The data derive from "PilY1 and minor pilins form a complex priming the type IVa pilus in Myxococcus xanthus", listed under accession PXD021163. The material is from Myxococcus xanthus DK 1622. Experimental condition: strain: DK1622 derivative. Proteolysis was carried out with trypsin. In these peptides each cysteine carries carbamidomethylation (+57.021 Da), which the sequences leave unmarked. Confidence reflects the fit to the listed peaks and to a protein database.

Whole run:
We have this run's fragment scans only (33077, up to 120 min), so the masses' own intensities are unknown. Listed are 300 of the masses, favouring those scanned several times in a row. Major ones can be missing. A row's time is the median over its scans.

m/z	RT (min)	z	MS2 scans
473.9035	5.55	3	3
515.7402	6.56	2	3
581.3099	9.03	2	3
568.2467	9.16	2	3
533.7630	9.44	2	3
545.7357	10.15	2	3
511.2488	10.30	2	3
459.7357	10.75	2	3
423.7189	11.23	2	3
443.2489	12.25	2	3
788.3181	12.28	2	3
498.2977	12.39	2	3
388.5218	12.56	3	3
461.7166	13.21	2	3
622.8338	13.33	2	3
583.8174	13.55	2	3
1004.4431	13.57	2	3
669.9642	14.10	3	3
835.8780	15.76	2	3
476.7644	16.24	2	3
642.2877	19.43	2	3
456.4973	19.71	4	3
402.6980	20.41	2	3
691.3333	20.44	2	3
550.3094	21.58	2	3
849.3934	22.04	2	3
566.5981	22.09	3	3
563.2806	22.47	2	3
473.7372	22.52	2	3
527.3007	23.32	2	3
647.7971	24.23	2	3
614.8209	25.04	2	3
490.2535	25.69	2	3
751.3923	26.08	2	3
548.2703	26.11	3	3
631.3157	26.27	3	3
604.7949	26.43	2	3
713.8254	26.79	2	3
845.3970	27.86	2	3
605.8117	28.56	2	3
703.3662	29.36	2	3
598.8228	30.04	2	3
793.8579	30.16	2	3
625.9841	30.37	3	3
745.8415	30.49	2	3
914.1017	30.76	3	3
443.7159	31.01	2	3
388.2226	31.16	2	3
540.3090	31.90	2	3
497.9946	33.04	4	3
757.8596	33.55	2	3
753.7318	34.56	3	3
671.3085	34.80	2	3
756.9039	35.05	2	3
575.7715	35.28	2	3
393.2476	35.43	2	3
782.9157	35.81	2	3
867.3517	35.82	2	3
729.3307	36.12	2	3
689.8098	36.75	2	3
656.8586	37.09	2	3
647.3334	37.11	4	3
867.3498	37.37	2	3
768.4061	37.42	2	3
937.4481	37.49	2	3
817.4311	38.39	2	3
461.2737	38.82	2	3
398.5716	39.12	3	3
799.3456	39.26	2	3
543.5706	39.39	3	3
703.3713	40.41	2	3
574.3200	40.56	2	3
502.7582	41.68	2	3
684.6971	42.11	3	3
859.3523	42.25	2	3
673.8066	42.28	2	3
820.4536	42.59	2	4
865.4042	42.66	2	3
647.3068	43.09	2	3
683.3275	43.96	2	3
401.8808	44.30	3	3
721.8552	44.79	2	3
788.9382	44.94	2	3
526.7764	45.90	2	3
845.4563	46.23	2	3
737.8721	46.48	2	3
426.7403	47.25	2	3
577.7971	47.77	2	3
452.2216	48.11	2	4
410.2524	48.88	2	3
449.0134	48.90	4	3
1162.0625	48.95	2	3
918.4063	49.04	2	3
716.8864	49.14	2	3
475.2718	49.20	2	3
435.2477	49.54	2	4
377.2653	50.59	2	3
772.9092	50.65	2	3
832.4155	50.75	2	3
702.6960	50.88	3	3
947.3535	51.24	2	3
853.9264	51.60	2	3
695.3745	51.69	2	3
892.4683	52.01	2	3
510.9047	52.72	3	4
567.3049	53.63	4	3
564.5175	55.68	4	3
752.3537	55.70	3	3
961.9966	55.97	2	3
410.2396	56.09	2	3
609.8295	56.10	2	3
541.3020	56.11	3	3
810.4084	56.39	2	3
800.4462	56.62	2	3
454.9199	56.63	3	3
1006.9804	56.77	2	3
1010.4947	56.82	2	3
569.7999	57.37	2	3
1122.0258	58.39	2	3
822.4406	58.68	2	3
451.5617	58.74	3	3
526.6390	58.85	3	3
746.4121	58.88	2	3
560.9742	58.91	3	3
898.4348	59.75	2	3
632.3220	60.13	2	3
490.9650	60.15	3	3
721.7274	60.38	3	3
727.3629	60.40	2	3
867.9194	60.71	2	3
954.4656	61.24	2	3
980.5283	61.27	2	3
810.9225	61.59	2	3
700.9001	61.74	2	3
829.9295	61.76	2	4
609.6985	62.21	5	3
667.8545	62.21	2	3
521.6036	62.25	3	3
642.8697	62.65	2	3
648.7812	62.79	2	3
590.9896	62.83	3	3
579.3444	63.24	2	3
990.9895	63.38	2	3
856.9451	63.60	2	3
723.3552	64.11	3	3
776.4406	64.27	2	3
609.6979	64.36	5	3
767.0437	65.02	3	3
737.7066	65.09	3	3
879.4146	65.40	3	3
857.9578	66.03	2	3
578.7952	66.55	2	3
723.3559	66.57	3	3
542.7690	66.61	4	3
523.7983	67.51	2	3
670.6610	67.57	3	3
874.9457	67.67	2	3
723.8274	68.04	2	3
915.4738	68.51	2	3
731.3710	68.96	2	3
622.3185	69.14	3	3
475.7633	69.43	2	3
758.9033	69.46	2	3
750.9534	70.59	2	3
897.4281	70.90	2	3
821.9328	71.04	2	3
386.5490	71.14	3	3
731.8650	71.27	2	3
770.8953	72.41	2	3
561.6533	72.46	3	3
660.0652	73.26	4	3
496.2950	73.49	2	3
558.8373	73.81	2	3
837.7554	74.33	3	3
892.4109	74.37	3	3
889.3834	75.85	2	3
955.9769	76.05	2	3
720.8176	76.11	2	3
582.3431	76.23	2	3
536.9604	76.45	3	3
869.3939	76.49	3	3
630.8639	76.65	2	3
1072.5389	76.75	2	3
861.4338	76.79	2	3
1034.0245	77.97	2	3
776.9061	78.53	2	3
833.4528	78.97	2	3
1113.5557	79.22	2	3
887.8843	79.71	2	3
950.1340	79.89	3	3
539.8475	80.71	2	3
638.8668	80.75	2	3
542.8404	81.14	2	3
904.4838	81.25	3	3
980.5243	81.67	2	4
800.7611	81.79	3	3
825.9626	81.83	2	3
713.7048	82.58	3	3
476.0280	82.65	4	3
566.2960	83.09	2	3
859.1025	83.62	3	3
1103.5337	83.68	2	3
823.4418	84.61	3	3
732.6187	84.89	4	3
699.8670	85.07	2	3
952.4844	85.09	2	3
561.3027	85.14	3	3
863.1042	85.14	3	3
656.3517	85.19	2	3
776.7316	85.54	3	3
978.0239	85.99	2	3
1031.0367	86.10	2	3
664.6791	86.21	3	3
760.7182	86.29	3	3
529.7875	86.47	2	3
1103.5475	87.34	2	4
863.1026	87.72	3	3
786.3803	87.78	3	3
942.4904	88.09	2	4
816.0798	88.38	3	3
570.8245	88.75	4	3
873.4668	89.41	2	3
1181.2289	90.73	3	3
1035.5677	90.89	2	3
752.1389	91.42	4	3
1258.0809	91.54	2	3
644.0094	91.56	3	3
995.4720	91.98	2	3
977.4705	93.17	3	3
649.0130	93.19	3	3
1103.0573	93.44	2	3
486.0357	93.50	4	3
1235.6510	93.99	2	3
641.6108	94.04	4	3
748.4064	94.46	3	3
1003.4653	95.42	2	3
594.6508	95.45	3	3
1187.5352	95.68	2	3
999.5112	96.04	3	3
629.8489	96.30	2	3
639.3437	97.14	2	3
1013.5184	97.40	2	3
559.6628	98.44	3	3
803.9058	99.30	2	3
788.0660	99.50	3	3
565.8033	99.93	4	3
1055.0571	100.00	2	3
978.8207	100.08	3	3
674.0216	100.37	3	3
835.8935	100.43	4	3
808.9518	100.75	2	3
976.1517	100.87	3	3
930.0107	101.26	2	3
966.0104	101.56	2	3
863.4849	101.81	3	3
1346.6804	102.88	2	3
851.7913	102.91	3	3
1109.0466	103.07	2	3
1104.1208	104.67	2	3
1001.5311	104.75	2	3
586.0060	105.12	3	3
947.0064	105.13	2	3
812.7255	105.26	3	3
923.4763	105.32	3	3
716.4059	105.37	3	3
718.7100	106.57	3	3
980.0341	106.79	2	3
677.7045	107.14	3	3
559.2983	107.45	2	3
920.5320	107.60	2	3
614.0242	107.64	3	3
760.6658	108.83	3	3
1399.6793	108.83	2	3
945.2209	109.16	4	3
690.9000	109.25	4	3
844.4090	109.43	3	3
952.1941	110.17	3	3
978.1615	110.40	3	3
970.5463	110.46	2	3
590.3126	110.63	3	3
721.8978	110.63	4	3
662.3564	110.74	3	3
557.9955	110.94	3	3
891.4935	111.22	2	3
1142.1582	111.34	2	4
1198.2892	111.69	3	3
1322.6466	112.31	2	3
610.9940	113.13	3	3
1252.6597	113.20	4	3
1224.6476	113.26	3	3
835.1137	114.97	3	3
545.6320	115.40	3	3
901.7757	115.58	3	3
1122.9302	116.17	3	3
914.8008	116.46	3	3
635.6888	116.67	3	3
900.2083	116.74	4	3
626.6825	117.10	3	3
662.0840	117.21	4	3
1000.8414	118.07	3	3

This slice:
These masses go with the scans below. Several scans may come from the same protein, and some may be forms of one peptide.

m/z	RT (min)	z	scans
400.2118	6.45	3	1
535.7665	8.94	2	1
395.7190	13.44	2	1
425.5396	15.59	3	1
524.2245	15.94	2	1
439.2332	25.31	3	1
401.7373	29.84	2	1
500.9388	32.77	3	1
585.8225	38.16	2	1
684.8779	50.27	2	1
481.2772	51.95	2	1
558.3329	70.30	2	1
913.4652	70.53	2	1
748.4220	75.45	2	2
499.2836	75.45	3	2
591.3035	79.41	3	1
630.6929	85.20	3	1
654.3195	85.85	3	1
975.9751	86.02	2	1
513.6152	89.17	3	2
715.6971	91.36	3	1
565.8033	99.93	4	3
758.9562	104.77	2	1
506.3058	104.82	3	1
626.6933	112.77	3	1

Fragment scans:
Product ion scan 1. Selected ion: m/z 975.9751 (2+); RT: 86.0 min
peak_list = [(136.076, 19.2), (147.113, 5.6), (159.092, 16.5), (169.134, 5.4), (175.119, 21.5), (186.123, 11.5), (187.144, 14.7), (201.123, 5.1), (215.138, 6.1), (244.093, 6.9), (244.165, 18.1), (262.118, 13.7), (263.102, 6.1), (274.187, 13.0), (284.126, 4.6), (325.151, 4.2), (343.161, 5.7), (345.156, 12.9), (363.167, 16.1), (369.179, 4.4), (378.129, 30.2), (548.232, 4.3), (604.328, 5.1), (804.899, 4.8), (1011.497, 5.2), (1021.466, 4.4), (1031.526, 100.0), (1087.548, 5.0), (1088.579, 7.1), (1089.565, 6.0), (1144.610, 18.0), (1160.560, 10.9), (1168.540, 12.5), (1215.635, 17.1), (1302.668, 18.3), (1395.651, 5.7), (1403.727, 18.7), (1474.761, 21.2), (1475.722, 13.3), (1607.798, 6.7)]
Assignments: y9 at 1031.526, b3 at 378.129, y1 at 175.119, y14 at 1474.761, y13 at 1403.727, y12 at 1302.668, y10 at 1144.610, y11 at 1215.635, b2 at 263.102, b5 at 548.232
Interpretation: DFDVATSALPQEVQGAFR (prob. 90%)
Source protein: tRNA nucleotidyltransferase/poly(A) polymerase family protein (MXAN_3498, Q1D6N1)

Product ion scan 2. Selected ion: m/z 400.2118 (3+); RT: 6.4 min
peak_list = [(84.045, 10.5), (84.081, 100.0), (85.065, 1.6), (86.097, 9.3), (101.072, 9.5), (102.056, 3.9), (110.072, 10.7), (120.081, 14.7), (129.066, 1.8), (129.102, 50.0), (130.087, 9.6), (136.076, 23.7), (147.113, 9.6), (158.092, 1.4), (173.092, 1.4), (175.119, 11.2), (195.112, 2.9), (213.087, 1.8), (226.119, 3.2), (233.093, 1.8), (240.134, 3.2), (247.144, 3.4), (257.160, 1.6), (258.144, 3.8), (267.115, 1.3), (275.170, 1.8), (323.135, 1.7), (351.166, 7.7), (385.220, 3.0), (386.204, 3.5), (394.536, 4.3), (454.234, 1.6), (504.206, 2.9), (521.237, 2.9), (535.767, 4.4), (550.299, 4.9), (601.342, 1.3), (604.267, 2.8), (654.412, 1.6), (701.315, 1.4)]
Assignments: immonium K-17 at 84.081, y1-18 at 129.102, immonium Y at 136.076, immonium F at 120.081, immonium Q-17 at 84.045, y1-17 at 130.087, y1 at 147.113, immonium Q at 101.072, y4 at 550.299, y8(2+) at 535.767, prec-17(3+) at 394.536, y2-17 at 258.144, y3-17 at 386.204, y3-18 at 385.220, b4 at 521.237, b4-17 at 504.206, y2 at 275.170, y7(2+) at 454.234, y2-18 at 257.160
Interpretation: KYNDKFQQK (prob. 99%)
Source protein: Dihydrolipoyllysine-residue succinyltransferase component of 2-oxoglutarate dehydrogenase complex (sucB, Q1CZK2)

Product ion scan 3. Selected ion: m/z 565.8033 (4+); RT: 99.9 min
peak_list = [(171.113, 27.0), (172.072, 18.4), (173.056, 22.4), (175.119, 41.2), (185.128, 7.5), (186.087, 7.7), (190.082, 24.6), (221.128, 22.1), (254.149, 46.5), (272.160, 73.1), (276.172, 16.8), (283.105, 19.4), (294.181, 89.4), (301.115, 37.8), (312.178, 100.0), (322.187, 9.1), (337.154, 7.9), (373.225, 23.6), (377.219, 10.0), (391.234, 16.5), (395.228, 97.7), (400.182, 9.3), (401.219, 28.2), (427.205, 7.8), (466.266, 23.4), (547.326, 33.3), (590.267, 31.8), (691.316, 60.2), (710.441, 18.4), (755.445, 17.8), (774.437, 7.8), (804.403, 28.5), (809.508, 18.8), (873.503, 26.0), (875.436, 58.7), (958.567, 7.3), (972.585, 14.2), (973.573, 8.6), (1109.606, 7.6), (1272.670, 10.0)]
Assignments: y2 at 312.178, y5 at 691.316, y7 at 875.436, y1 at 175.119, b3 at 301.115, y4 at 590.267, y6 at 804.403, b2 at 173.056, b3-18 at 283.105, b11 at 1272.670, b4 at 400.182, y5-18(2+) at 337.154, y3 at 427.205, b10 at 1109.606
Interpretation: DGQVVIRPIMYIALTYDHR (prob. 85%) / DGQVVIRPIM(ox)FIALTYDHR (prob. 10%)
More than one sequence is compatible with the scan.
Source protein: Dihydrolipoyllysine-residue succinyltransferase component of 2-oxoglutarate dehydrogenase complex (sucB, Q1CZK2)

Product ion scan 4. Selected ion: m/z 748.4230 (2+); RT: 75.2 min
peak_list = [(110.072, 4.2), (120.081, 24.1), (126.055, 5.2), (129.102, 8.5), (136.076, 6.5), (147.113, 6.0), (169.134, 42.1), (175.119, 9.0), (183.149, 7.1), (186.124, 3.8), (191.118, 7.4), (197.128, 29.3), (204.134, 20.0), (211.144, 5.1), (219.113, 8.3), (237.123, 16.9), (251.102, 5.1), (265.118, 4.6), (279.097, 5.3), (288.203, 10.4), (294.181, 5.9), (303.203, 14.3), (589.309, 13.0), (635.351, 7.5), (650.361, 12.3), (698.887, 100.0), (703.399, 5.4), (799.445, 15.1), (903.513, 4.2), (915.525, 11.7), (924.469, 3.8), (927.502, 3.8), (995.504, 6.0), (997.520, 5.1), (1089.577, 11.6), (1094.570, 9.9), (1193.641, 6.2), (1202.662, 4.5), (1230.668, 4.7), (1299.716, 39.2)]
Assignments: y14(2+) at 698.887, a2 at 169.134, y13 at 1299.716, b2 at 197.128, y2 at 204.134, y3 at 303.203, y13(2+) at 650.361, y11 at 1089.577, b11 at 1094.570, y1-18 at 129.102, int PL-28 at 183.149, b12 at 1193.641, y1 at 147.113, b3 at 294.181, y7 at 703.399, int PL at 211.144, y12 at 1202.662, y9 at 903.513, y2-18 at 186.124
Interpretation: VPPLGESITEAVVGK (prob. 99%)
Source protein: Dihydrolipoyllysine-residue succinyltransferase component of 2-oxoglutarate dehydrogenase complex (sucB, Q1CZK2)

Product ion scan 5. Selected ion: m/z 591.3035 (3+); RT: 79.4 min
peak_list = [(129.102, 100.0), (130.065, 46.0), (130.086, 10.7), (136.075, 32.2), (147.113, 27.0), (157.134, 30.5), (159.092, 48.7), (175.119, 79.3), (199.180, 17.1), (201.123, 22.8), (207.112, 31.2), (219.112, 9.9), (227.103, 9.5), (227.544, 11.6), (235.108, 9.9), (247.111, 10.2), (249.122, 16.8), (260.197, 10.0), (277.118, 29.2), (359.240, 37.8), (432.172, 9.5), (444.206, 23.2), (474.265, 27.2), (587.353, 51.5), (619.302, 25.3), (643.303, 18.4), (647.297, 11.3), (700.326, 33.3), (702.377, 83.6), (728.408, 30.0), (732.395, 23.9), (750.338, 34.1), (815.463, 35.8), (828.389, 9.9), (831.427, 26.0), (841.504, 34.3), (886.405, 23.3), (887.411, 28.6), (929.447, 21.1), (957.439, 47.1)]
Assignments: y6 at 702.377, y1 at 175.119, y5 at 587.353, immonium W at 159.092, b8 at 957.439, y3 at 359.240, y7 at 815.463, b6 at 700.326, y4 at 474.265, b7 at 886.405, a8 at 929.447, b5 at 643.303
Interpretation: LREEDGWALDLDALR (prob. 99%)
Source protein: Aminotransferase, classes I and II (MXAN_1407, Q1DCF9)

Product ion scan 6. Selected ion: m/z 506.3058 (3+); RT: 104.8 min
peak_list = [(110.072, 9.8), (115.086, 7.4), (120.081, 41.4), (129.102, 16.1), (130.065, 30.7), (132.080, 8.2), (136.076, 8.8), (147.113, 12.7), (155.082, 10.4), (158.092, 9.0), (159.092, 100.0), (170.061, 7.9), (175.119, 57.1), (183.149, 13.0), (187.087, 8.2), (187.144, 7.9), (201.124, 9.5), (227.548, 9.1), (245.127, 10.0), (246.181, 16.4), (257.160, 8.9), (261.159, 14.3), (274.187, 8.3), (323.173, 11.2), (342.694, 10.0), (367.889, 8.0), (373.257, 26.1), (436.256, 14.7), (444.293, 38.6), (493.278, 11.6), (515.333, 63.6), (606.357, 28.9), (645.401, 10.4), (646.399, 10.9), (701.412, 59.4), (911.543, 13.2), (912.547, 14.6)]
Assignments: immonium W at 159.092, y5 at 515.333, y6 at 701.412, y1 at 175.119, y4 at 444.293, b6 at 606.357, y3 at 373.257, int PPQL at 436.256, y8 M+1 at 912.547, y8 at 911.543, b5 at 493.278, int PPQ at 323.173, int GP at 155.082, y6-17(2+) at 342.694, y1-17 at 158.092, y2-17 at 257.160, y2 at 274.187
Interpretation: LGPPQLPLWAAVVR (prob. 99%)
Source protein: tRNA nucleotidyltransferase/poly(A) polymerase family protein (MXAN_3498, Q1D6N1)

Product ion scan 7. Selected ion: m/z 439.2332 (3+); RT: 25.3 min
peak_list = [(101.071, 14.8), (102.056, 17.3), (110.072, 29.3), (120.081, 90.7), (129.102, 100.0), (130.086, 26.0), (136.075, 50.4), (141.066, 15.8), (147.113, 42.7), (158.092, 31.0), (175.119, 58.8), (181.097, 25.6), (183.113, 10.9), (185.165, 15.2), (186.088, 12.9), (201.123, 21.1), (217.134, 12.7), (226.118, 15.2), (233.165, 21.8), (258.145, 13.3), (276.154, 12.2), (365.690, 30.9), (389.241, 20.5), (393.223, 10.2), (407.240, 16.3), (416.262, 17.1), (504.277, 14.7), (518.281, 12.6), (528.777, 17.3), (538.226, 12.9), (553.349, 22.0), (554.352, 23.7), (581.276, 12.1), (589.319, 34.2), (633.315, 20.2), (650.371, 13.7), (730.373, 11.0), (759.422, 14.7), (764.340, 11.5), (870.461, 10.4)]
Assignments: y1-18 at 129.102, y1 at 147.113, y5 at 589.319, a2 at 158.092, y1-17 at 130.086, y3 at 389.241, immonium E at 102.056, immonium Q at 101.071, y7 at 759.422, y2-18 at 258.145, b2 at 186.088, y4 at 518.281, y2 at 276.154, y8-17 at 870.461
Interpretation: NADKQGLAELEK (prob. 99%)
Source protein: Dihydrolipoyllysine-residue succinyltransferase component of 2-oxoglutarate dehydrogenase complex (sucB, Q1CZK2)

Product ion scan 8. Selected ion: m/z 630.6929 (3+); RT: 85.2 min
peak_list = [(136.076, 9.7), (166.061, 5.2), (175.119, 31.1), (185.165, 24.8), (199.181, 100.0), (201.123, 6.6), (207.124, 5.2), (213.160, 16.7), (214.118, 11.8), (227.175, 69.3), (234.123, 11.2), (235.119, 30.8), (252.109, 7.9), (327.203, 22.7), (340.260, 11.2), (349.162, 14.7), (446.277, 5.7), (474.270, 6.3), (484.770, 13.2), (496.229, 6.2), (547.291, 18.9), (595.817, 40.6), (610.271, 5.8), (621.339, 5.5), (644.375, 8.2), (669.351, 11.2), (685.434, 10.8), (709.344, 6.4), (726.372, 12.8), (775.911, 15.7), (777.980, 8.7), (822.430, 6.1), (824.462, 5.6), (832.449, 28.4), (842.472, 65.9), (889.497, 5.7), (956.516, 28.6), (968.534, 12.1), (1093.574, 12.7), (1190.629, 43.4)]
Assignments: a2 at 199.181, b2 at 227.175, y8 at 842.472, y11 at 1190.629, y11(2+) at 595.817, y1 at 175.119, int PH at 235.119, y9 at 956.516, y15(2+) at 832.449, int LV-28 at 185.165, int LVN at 327.203, y10(2+) at 547.291, int LV at 213.160, y14(2+) at 775.911, int PHN at 349.162, y13(2+) at 726.372, y10 at 1093.574, int VN at 214.118, b3 at 340.260, y12(2+) at 669.351, y6 at 644.375, int HN at 252.109, int LVNF at 474.270, int NFPH at 496.229, y8-18 at 824.462, int PH-28 at 207.124
Interpretation: LLLVNFPHNPTGALLDR (prob. 99%)
Source protein: Aminotransferase, classes I and II (MXAN_1407, Q1DCF9)

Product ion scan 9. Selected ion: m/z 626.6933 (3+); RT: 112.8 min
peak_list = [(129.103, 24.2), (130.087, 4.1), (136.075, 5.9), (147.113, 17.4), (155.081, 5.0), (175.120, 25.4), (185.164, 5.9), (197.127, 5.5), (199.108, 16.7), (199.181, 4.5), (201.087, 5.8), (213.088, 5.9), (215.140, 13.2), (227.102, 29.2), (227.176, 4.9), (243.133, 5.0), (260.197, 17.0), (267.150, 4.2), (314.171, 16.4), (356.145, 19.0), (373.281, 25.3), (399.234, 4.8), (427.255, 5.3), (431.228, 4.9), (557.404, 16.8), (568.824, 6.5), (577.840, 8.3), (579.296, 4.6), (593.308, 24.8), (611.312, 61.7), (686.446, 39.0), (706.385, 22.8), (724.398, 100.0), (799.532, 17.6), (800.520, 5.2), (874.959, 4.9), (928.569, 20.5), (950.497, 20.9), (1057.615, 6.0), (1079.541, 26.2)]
Assignments: b6 at 724.398, b5 at 611.312, y6 at 686.446, int PE at 227.102, b9 at 1079.541, y3 at 373.281, b5-18 at 593.308, y1-18 at 129.103, b6-18 at 706.385, b8 at 950.497, y8 at 928.569, int PEE at 356.145, y7 at 799.532, y1 at 147.113, y2 at 260.197, y5 at 557.404, int PE-28 at 199.108, int LEA at 314.171, a2 at 215.140, y10(2+) at 577.840, y10-18(2+) at 568.824, y9 at 1057.615, int PD at 213.088, int EA at 201.087, int LEAI at 427.255, b2 at 243.133, int IL at 227.176, b3 at 399.234, int IL-28 at 199.181, y1-17 at 130.087
Interpretation: ELRPDLPEELEAILLK (prob. 99%)
Source protein: Tyrosine-protein kinase MasK (masK, Q1DB00)

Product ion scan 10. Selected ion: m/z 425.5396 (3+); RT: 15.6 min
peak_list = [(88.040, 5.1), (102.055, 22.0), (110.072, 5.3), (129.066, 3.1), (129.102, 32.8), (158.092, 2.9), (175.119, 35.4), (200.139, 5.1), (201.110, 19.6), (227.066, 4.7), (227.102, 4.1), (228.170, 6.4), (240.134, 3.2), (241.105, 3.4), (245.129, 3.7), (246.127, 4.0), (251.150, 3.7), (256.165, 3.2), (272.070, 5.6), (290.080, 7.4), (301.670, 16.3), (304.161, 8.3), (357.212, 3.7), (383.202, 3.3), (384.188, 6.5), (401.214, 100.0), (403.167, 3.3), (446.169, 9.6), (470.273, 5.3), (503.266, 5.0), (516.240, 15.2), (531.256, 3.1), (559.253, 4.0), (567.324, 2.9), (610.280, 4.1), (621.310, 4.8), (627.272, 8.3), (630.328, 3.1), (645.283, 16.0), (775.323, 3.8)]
Assignments: y3 at 401.214, y1 at 175.119, immonium E at 102.055, y3(2+) at 201.110, y5 at 645.283, y4 at 516.240, y5-18 at 627.272, y2 at 304.161, int EC at 290.080, y3-17 at 384.188, b2 at 228.170, int EC-18 at 272.070, immonium D at 88.040, int PE at 227.102, b3 at 357.212, y3-18 at 383.202, int KECI at 531.256, b5 at 630.328, y1-17 at 158.092
Interpretation: VKECIEDPER (prob. 98%)
Source protein: Dihydrolipoyllysine-residue succinyltransferase component of 2-oxoglutarate dehydrogenase complex (sucB, Q1CZK2)

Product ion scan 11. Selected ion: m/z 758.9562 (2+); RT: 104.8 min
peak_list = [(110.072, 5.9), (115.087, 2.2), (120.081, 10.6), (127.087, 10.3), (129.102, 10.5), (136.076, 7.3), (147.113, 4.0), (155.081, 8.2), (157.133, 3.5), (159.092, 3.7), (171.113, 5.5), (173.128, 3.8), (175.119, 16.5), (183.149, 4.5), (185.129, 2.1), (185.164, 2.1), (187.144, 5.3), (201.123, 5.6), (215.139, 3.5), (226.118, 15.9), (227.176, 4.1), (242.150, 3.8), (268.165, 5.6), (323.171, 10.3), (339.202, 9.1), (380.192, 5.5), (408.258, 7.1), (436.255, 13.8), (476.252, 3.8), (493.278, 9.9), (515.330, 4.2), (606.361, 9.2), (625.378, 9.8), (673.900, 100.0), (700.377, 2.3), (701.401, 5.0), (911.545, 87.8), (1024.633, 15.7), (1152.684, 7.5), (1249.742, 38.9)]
The same neutral mass as scan 6, at another charge and at about the same time. The peaks in common include scan 6's b5, b6, y1, y5 and y8.
Assignments: y12(2+) at 673.900, y8 at 911.545, y11 at 1249.742, y1 at 175.119, int PQ at 226.118, y9 at 1024.633, int PPQL at 436.255, int GP-28 at 127.087, int PPQ at 323.171, b5 at 493.278, y11(2+) at 625.378, b6 at 606.361, int PQL at 339.202, int GP at 155.081, y10 at 1152.684, b3 at 268.165, int GPPQ at 380.192, b2 at 171.113, y5 at 515.330, b5-17 at 476.252, int QL at 242.150, immonium W at 159.092
Interpretation: LGPPQLPLWAAVVR (prob. 99%)
Source protein: tRNA nucleotidyltransferase/poly(A) polymerase family protein (MXAN_3498, Q1D6N1)

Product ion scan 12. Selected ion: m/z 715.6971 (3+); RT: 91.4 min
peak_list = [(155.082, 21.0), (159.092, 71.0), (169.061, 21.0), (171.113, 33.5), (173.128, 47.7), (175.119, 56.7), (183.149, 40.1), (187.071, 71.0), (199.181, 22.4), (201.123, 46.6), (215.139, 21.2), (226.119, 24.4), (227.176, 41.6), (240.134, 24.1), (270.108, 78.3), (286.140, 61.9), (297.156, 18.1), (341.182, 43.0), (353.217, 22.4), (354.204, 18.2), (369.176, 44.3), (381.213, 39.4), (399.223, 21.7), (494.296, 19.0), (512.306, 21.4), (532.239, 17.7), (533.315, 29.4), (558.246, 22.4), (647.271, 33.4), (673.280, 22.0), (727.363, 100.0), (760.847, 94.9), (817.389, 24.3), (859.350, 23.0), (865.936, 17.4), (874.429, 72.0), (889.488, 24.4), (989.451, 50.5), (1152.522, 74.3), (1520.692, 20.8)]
Assignments: y6 at 727.363, y13(2+) at 760.847, int PGD at 270.108, y9 at 1152.522, y7 at 874.429, b2 at 187.071, b3 at 286.140, y1 at 175.119, y8 at 989.451, int PGDV at 369.176, int LL at 227.176, b4-18 at 381.213, y14(2+) at 817.389, int LL-28 at 199.181, b4 at 399.223, b5 at 512.306, int PG at 155.082, b2-18 at 169.061, y13 at 1520.692, b5-18 at 494.296, int PGDVY at 532.239
Interpretation: EGVLLLPGDVYDFPGNHFR (prob. 99%)
Source protein: Aminotransferase, classes I and II (MXAN_1407, Q1DCF9)

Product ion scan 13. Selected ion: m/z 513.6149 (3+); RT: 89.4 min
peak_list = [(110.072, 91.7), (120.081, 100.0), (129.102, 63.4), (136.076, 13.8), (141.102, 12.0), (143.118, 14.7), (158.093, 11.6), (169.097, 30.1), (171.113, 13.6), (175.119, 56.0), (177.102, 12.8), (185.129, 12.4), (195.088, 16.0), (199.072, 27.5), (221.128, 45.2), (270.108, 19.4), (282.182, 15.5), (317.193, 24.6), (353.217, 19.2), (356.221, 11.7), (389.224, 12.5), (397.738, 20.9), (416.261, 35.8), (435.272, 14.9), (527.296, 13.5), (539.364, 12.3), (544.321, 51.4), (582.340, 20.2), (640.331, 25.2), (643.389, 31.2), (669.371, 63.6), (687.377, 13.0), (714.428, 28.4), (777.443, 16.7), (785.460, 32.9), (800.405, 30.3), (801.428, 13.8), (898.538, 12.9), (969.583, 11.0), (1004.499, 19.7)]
Assignments: immonium F at 120.081, immonium H at 110.072, y5 at 669.371, y1 at 175.119, y6 at 800.405, y4 at 582.340, y8 at 1004.499, b2 at 195.088, y3 at 435.272, y1-17 at 158.093
Interpretation: HGVKLGFMSFFIR (prob. 99%)
Source protein: Dihydrolipoyllysine-residue succinyltransferase component of 2-oxoglutarate dehydrogenase complex (sucB, Q1CZK2)

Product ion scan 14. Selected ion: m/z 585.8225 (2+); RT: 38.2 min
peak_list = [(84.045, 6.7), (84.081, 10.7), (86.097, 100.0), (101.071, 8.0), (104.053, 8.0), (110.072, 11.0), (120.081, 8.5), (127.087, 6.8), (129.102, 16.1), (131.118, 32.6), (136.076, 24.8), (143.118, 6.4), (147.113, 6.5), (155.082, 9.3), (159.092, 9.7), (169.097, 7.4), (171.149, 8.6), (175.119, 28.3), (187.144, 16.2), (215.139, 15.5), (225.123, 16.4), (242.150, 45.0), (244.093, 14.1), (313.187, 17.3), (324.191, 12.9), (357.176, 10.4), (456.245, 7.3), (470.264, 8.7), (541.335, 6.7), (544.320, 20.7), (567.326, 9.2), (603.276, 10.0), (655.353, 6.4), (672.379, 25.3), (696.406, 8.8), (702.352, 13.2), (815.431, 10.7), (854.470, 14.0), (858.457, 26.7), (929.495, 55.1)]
Assignments: immonium L/I at 86.097, y8 at 929.495, b2 at 242.150, y1 at 175.119, y7 at 858.457, y6 at 672.379, y5 at 544.320, b3 at 313.187, b2-17 at 225.123, immonium W at 159.092, immonium Q at 101.071, immonium Q-17 at 84.045, y6-17 at 655.353
Interpretation: LQAWQAQVAR (prob. 99%)
Source protein: tRNA nucleotidyltransferase/poly(A) polymerase family protein (MXAN_3498, Q1D6N1)

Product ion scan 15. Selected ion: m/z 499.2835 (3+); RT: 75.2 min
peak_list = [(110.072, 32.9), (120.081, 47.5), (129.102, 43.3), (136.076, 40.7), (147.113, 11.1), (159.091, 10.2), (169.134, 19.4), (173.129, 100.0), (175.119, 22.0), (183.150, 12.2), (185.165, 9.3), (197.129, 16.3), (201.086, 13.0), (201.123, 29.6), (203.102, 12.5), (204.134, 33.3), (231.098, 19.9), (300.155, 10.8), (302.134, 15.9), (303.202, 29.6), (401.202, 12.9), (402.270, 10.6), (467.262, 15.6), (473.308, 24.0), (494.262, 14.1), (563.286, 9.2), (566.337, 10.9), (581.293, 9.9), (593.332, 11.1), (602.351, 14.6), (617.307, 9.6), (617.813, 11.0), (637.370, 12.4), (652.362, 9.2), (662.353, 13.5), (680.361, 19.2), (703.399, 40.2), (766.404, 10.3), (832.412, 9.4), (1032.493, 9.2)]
The same neutral mass as scan 4, in a different charge state and at about the same time. The peaks in common include scan 4's b2, y1, y2, y3 and y7.
Assignments: y1-18 at 129.102, y7 at 703.399, y2 at 204.134, y3 at 303.202, y5 at 473.308, a2 at 169.134, b7 at 680.361, b2 at 197.129, int TEA at 302.134, y6 at 602.351, int PPLGE at 494.262, b7-18 at 662.353, int TEAV at 401.202, y1 at 147.113, b6 at 593.332, int LGE at 300.155, y4 at 402.270, int PPLGES at 581.293, a7 at 652.362
Interpretation: VPPLGESITEAVVGK (prob. 99%)
Source protein: Dihydrolipoyllysine-residue succinyltransferase component of 2-oxoglutarate dehydrogenase complex (sucB, Q1CZK2)

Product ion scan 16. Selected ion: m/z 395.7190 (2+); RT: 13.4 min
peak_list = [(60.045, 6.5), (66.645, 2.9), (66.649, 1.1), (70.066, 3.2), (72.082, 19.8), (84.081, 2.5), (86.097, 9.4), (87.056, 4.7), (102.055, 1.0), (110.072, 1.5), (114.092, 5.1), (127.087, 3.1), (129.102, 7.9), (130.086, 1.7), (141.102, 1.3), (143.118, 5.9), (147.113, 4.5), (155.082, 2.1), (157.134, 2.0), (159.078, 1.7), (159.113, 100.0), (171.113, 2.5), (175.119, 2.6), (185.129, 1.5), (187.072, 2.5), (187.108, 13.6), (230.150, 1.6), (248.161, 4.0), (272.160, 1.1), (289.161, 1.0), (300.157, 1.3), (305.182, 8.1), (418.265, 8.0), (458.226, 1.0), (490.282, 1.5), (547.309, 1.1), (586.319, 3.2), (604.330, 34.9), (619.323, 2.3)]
Assignments: a2 at 159.113, y6 at 604.330, immonium V at 72.082, b2 at 187.108, immonium L/I at 86.097, y3 at 305.182, y4 at 418.265, y1-18 at 129.102, a1 at 60.045, int LG-28 at 143.118, y1 at 147.113, y2 at 248.161, y6-18 at 586.319, immonium K-17 at 84.081, int LG at 171.113, int GE at 187.072, int GT at 159.078, y1-17 at 130.086, y2-18 at 230.150, int GEL at 300.157, int LGT at 272.160, y5 at 547.309, immonium E at 102.055
Interpretation: SVGELGTK (prob. 99%)
Source protein: Dihydrolipoyllysine-residue succinyltransferase component of 2-oxoglutarate dehydrogenase complex (sucB, Q1CZK2)

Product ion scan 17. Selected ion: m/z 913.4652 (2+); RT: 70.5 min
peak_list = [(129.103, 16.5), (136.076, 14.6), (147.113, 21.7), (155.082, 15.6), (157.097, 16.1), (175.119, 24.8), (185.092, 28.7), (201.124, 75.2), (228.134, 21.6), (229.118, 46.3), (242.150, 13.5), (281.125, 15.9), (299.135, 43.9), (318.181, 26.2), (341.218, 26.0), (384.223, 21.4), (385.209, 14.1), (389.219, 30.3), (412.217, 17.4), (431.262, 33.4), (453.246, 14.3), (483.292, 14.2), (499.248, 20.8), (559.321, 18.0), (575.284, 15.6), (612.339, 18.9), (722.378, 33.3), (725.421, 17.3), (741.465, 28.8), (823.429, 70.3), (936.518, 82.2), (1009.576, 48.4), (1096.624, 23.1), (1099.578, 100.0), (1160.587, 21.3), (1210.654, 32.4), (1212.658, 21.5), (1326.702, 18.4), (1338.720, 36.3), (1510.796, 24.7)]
Assignments: y9 at 1099.578, y8 at 936.518, a2 at 201.124, y7 at 823.429, b2 at 229.118, int PSN at 299.135, y4 at 431.262, y6 at 722.378, int SP at 185.092, y13 at 1510.796, y1 at 147.113, int NL at 228.134, y10 at 1212.658, y11 at 1326.702, y5 at 559.321, int PSNL at 412.217, y1-18 at 129.103, int SP-28 at 157.097, int PSN-18 at 281.125, int PSNLY at 575.284, immonium Y at 136.076, int ISPS at 385.209
Interpretation: DISPSNLYLTYQGQVK (prob. 90%)
Source protein: Tyrosine-protein kinase MasK (masK, Q1DB00)
Probable second peptide in the scan: FVAAVQNSPGNPATALLR [z=2] - y1 at 175.119, b3 at 318.181, b4 at 389.219, y7 at 741.465, y10 at 1009.576, y12 at 1210.654, y13 at 1338.720

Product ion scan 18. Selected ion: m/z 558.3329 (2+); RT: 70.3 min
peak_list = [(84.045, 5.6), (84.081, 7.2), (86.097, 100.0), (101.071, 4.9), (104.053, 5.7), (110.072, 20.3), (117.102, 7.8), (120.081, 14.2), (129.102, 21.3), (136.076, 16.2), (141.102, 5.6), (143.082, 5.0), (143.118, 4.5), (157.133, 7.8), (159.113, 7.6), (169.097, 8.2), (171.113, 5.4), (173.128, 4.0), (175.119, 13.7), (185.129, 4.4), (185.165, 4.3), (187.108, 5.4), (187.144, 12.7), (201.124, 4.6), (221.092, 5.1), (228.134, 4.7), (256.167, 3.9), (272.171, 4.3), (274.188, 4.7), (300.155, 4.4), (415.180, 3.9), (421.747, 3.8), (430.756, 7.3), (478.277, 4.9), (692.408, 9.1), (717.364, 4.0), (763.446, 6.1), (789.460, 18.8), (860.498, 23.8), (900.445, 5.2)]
Assignments: immonium L/I at 86.097, y8 at 860.498, immonium F at 120.081, y1 at 175.119, y6 at 692.408, int PA at 169.097, int AI-28 at 157.133, y8(2+) at 430.756, y7 at 763.446, int PA-28 at 141.102, int LG at 171.113, b2 at 143.082, y4 at 478.277, int LG-28 at 143.118, int AI at 185.129, b3 at 256.167, y8-18(2+) at 421.747
Interpretation: AAIPATLGVFR (prob. 99%)
Source protein: tRNA nucleotidyltransferase/poly(A) polymerase family protein (MXAN_3498, Q1D6N1)

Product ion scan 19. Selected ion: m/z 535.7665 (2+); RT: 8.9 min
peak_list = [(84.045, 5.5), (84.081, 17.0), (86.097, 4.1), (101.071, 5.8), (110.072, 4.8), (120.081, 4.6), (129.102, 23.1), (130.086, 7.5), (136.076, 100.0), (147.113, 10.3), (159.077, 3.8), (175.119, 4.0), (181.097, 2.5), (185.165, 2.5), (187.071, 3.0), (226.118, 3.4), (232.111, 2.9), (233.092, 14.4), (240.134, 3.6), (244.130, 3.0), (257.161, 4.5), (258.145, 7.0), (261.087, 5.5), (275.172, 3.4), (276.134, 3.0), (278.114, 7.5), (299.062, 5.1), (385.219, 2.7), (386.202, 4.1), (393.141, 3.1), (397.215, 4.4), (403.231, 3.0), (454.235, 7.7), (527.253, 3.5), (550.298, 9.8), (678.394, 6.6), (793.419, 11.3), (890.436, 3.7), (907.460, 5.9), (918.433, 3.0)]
Compared with scan 2, the neutral mass is about 128.10 Da lighter. Shared peaks include that scan's y1, y2, y4 and y7(2+). Shifted by that mass: that scan's b4 to 393.141 (b3 here).
Assignments: immonium Y at 136.076, y1-18 at 129.102, immonium K-17 at 84.081, y6 at 793.419, y1 at 147.113, y4 at 550.298, y7(2+) at 454.235, b2 at 278.114, y1-17 at 130.086, y2-17 at 258.145, y5 at 678.394, y7 at 907.460, immonium Q at 101.071, b2-17 at 261.087, immonium Q-17 at 84.045, immonium F at 120.081, y2-18 at 257.161, y6(2+) at 397.215, y3-17 at 386.202, y7-17 at 890.436, prec-17(2+) at 527.253, y2 at 275.172, b3 at 393.141, int FQ at 276.134, int DK at 244.130, y3 at 403.231, y3-18 at 385.219
Interpretation: YNDKFQQK (prob. 99%)
Source protein: Dihydrolipoyllysine-residue succinyltransferase component of 2-oxoglutarate dehydrogenase complex (sucB, Q1CZK2)

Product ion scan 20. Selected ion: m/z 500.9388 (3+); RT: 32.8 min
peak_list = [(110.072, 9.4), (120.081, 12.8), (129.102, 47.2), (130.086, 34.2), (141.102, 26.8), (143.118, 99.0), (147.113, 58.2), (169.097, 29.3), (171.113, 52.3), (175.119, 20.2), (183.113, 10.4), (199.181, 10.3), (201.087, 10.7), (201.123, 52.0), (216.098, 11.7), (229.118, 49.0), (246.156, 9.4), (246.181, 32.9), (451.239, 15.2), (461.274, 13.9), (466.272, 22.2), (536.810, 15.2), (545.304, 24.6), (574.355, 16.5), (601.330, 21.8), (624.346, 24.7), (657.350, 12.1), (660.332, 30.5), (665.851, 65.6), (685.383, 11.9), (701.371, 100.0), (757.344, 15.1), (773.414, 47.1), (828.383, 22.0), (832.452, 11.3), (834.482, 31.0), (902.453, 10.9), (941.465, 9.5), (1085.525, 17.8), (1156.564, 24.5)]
Assignments: y12(2+) at 701.371, a2 at 143.118, y11(2+) at 665.851, y1 at 147.113, b2 at 171.113, int IS at 201.123, int LD at 229.118, y1-18 at 129.102, y1-17 at 130.086, y2 at 246.181, y10(2+) at 601.330, y5 at 574.355, y9(2+) at 536.810, y4 at 461.274, int SQ at 216.098, int AE at 201.087, int IS-18 at 183.113
Interpretation: VAEENRLDISQVK (prob. 99%)
Source protein: Dihydrolipoyllysine-residue succinyltransferase component of 2-oxoglutarate dehydrogenase complex (sucB, Q1CZK2)

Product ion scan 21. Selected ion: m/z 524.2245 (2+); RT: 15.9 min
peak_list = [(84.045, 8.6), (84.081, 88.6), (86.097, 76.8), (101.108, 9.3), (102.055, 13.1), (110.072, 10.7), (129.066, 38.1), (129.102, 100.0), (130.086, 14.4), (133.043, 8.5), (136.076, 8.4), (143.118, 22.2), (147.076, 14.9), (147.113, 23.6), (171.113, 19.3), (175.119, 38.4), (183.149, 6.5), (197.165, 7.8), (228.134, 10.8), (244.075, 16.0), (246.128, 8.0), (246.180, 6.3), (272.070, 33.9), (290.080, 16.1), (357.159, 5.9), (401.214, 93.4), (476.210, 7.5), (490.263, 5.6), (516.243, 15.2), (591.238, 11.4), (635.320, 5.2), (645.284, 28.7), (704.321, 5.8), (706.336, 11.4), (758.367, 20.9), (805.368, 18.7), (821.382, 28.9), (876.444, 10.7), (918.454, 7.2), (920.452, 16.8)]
Relative to scan 10, this peptide measures about 227.16 Da lighter. Shared peaks include that scan's y1, y3, y4 and y5.
Assignments: y3 at 401.214, immonium L/I at 86.097, y1 at 175.119, b2-18 at 272.070, y5 at 645.284, y6 at 758.367, b2 at 290.080, y4 at 516.243, a1 at 102.055, immonium E-18 at 84.045, immonium C(cam) at 133.043
Interpretation: ECIEDPER (prob. 99%)
Source protein: Dihydrolipoyllysine-residue succinyltransferase component of 2-oxoglutarate dehydrogenase complex (sucB, Q1CZK2)

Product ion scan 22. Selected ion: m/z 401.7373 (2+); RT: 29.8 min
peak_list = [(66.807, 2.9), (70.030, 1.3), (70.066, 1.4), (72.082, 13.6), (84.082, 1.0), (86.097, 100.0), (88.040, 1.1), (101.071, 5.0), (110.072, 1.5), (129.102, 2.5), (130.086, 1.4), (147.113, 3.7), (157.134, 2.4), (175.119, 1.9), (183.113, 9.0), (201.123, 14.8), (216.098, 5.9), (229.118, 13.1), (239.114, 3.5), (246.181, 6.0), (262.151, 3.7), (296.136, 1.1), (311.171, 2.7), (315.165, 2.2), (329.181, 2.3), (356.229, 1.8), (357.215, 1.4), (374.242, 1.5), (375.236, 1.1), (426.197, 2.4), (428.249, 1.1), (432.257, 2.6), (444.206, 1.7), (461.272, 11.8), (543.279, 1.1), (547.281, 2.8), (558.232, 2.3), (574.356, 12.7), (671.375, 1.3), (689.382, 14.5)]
Relative to scan 20, the neutral mass is about 698.33 Da lighter. Recurring here: scan 20's y1, y2, y4 and y5.
Assignments: immonium L/I at 86.097, a2 at 201.123, y6 at 689.382, immonium V at 72.082, b2 at 229.118, y5 at 574.356, y4 at 461.272, y2 at 246.181, int SQ at 216.098, immonium Q at 101.071, y1 at 147.113, int ISQ-18 at 311.171, y1-18 at 129.102, int ISQ at 329.181, int SQV at 315.165, y3-18 at 356.229, int DISQ at 444.206, y3 at 374.242, y1-17 at 130.086, y3-17 at 357.215, y6-18 at 671.375, immonium D at 88.040, int ISQV at 428.249, immonium K-17 at 84.082
Interpretation: LDISQVK (prob. 99%)
Source protein: Dihydrolipoyllysine-residue succinyltransferase component of 2-oxoglutarate dehydrogenase complex (sucB, Q1CZK2)

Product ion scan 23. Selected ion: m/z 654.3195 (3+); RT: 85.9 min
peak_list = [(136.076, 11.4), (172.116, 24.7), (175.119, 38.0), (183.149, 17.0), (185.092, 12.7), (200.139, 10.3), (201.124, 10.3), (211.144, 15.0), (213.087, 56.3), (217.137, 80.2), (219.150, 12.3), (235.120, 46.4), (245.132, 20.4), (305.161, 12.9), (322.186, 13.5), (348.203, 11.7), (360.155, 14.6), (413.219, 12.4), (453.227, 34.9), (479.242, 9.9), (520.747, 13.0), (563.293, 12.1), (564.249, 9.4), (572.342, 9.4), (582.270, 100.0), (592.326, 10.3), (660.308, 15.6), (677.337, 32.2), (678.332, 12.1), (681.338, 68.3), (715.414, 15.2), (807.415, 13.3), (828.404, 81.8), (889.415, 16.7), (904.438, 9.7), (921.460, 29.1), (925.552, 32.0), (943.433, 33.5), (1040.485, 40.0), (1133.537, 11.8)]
Assignments: y4 at 582.270, y6 at 828.404, a2 at 217.137, y5 at 681.338, int PD at 213.087, int PH at 235.120, y8 at 1040.485, y1 at 175.119, y3 at 453.227, y7 at 943.433, int PHLTNN at 677.337, b8 at 921.460, b2 at 245.132, int LP-28 at 183.149, int LP at 211.144, int PDF at 360.155, y2 at 322.186, b7 at 807.415, y8(2+) at 520.747, y2-17 at 305.161, int PD-28 at 185.092, int PHLTN at 563.293, b10 at 1133.537, int LPH at 348.203, b5 at 592.326, b4 at 479.242, b8-17 at 904.438
Interpretation: MLPHLTNNPDFVEMFR (prob. 99%)
Source protein: Tyrosine-protein kinase MasK (masK, Q1DB00)

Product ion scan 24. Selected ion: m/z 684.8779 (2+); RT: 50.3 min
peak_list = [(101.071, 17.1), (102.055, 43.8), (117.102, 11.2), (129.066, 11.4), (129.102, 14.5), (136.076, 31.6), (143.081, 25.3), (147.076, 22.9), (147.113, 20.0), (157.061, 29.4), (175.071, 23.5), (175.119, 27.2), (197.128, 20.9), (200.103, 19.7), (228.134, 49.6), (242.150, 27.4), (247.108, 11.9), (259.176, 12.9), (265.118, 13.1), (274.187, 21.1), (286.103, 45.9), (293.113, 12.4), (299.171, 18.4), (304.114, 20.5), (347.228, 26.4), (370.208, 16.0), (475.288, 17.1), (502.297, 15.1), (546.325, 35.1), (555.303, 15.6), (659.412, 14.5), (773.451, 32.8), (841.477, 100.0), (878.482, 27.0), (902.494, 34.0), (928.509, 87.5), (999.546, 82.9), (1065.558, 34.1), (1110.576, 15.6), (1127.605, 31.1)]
Assignments: y7 at 841.477, y8 at 928.509, y9 at 999.546, int VQ at 228.134, immonium E at 102.055, y10 at 1127.605, b3 at 242.150, y1 at 175.119, b2 at 143.081, y2 at 274.187, int QA at 200.103, int AVQ at 299.171, immonium Q at 101.071, b4 at 370.208, y10-18(2+) at 555.303, y10-17 at 1110.576, y4 at 502.297
Interpretation: AAVQASPLEVEVR (prob. 99%)
Source protein: tRNA nucleotidyltransferase/poly(A) polymerase family protein (MXAN_3498, Q1D6N1)
Probable second peptide in the scan: SSEYENLAQSLK [z=2] - y1 at 147.113, b2 at 175.071, b3 at 304.114, y3 at 347.228, y4 at 475.288, y5 at 546.325, y6 at 659.412, y7 at 773.451, y8 at 902.494, y9 at 1065.558

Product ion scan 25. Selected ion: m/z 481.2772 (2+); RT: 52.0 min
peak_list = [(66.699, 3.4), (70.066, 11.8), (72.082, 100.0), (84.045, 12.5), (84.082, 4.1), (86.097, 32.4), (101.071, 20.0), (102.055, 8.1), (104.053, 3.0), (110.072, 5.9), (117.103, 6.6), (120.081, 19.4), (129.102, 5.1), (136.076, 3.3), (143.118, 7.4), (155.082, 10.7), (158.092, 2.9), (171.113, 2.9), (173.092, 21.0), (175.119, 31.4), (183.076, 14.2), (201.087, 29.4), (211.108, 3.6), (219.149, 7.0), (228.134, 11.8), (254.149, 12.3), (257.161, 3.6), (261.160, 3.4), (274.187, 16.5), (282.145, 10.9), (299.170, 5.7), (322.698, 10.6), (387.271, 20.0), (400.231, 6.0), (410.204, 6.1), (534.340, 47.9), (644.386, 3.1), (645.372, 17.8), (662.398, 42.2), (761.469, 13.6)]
Assignments: immonium V at 72.082, y4 at 534.340, y5 at 662.398, immonium L/I at 86.097, y1 at 175.119, b2 at 201.087, a2 at 173.092, y3 at 387.271, immonium Q at 101.071, immonium F at 120.081, y5-17 at 645.372, y2 at 274.187, b2-18 at 183.076, y6 at 761.469, immonium E-18 at 84.045, int VQ at 228.134, b3-18 at 282.145, a1 at 102.055, int AV-28 at 143.118, b4-18 at 410.204, int AVQ at 299.170, y2-17 at 257.161, int FL at 261.160, int AV at 171.113, y1-17 at 158.092
Interpretation: EAVQFLVR (prob. 99%)
Source protein: Dihydrolipoyllysine-residue succinyltransferase component of 2-oxoglutarate dehydrogenase complex (sucB, Q1CZK2)

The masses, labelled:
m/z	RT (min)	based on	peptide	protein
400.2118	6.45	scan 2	KYNDKFQQK	sucB
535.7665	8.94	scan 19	YNDKFQQK	sucB
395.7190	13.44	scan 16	SVGELGTK	sucB
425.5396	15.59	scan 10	VKECIEDPER	sucB
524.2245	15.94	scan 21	ECIEDPER	sucB
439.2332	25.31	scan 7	NADKQGLAELEK	sucB
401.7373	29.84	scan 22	LDISQVK	sucB
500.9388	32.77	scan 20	VAEENRLDISQVK	sucB
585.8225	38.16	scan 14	LQAWQAQVAR	tRNA nucleotidyltransferase/poly(A) polymerase family protein (Q1D6N1)
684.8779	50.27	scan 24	AAVQASPLEVEVR	tRNA nucleotidyltransferase/poly(A) polymerase family protein (Q1D6N1)
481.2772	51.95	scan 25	EAVQFLVR	sucB
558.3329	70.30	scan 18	AAIPATLGVFR	tRNA nucleotidyltransferase/poly(A) polymerase family protein (Q1D6N1)
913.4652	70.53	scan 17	DISPSNLYLTYQGQVK	masK
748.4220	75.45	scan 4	VPPLGESITEAVVGK	sucB
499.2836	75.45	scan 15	VPPLGESITEAVVGK	sucB
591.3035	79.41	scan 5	LREEDGWALDLDALR	Aminotransferase, classes I and II (Q1DCF9)
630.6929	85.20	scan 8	LLLVNFPHNPTGALLDR	Aminotransferase, classes I and II (Q1DCF9)
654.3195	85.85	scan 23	MLPHLTNNPDFVEMFR	masK
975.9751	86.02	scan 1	DFDVATSALPQEVQGAFR	tRNA nucleotidyltransferase/poly(A) polymerase family protein (Q1D6N1)
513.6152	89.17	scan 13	HGVKLGFMSFFIR	sucB
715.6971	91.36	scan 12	EGVLLLPGDVYDFPGNHFR	Aminotransferase, classes I and II (Q1DCF9)
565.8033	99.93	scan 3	DGQVVIRPIMYIALTYDHR	sucB
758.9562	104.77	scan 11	LGPPQLPLWAAVVR	tRNA nucleotidyltransferase/poly(A) polymerase family protein (Q1D6N1)
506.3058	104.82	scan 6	LGPPQLPLWAAVVR	tRNA nucleotidyltransferase/poly(A) polymerase family protein (Q1D6N1)
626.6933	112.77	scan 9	ELRPDLPEELEAILLK	masK

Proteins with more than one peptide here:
- Scans 1, 6, 11, 14, 18 and 24: 5 peptides of tRNA nucleotidyltransferase/poly(A) polymerase family protein (MXAN_3498, Q1D6N1). These scans cover residues 46-63, 185-195, 248-260, 318-331 and 413-422 of its 422 residues.
- Scans 2, 3, 4, 7, 10, 13, 15, 16, 19, 20, 21, 22 and 25: 12 peptides of Dihydrolipoyllysine-residue succinyltransferase component of 2-oxoglutarate dehydrogenase complex (sucB, Q1CZK2). These scans cover residues 7-21, 118-130, 212-233, 279-298, 352-370 and 376-393 of its 398 residues.
- Scans 5, 8 and 12: 3 peptides of Aminotransferase, classes I and II (MXAN_1407, Q1DCF9). These scans cover residues 130-144, 153-169 and 331-349 of its 373 residues.
- Scans 9, 17 and 23: 3 peptides of Tyrosine-protein kinase MasK (masK, Q1DB00). These scans cover residues 59-74, 163-178 and 261-276 of its 646 residues.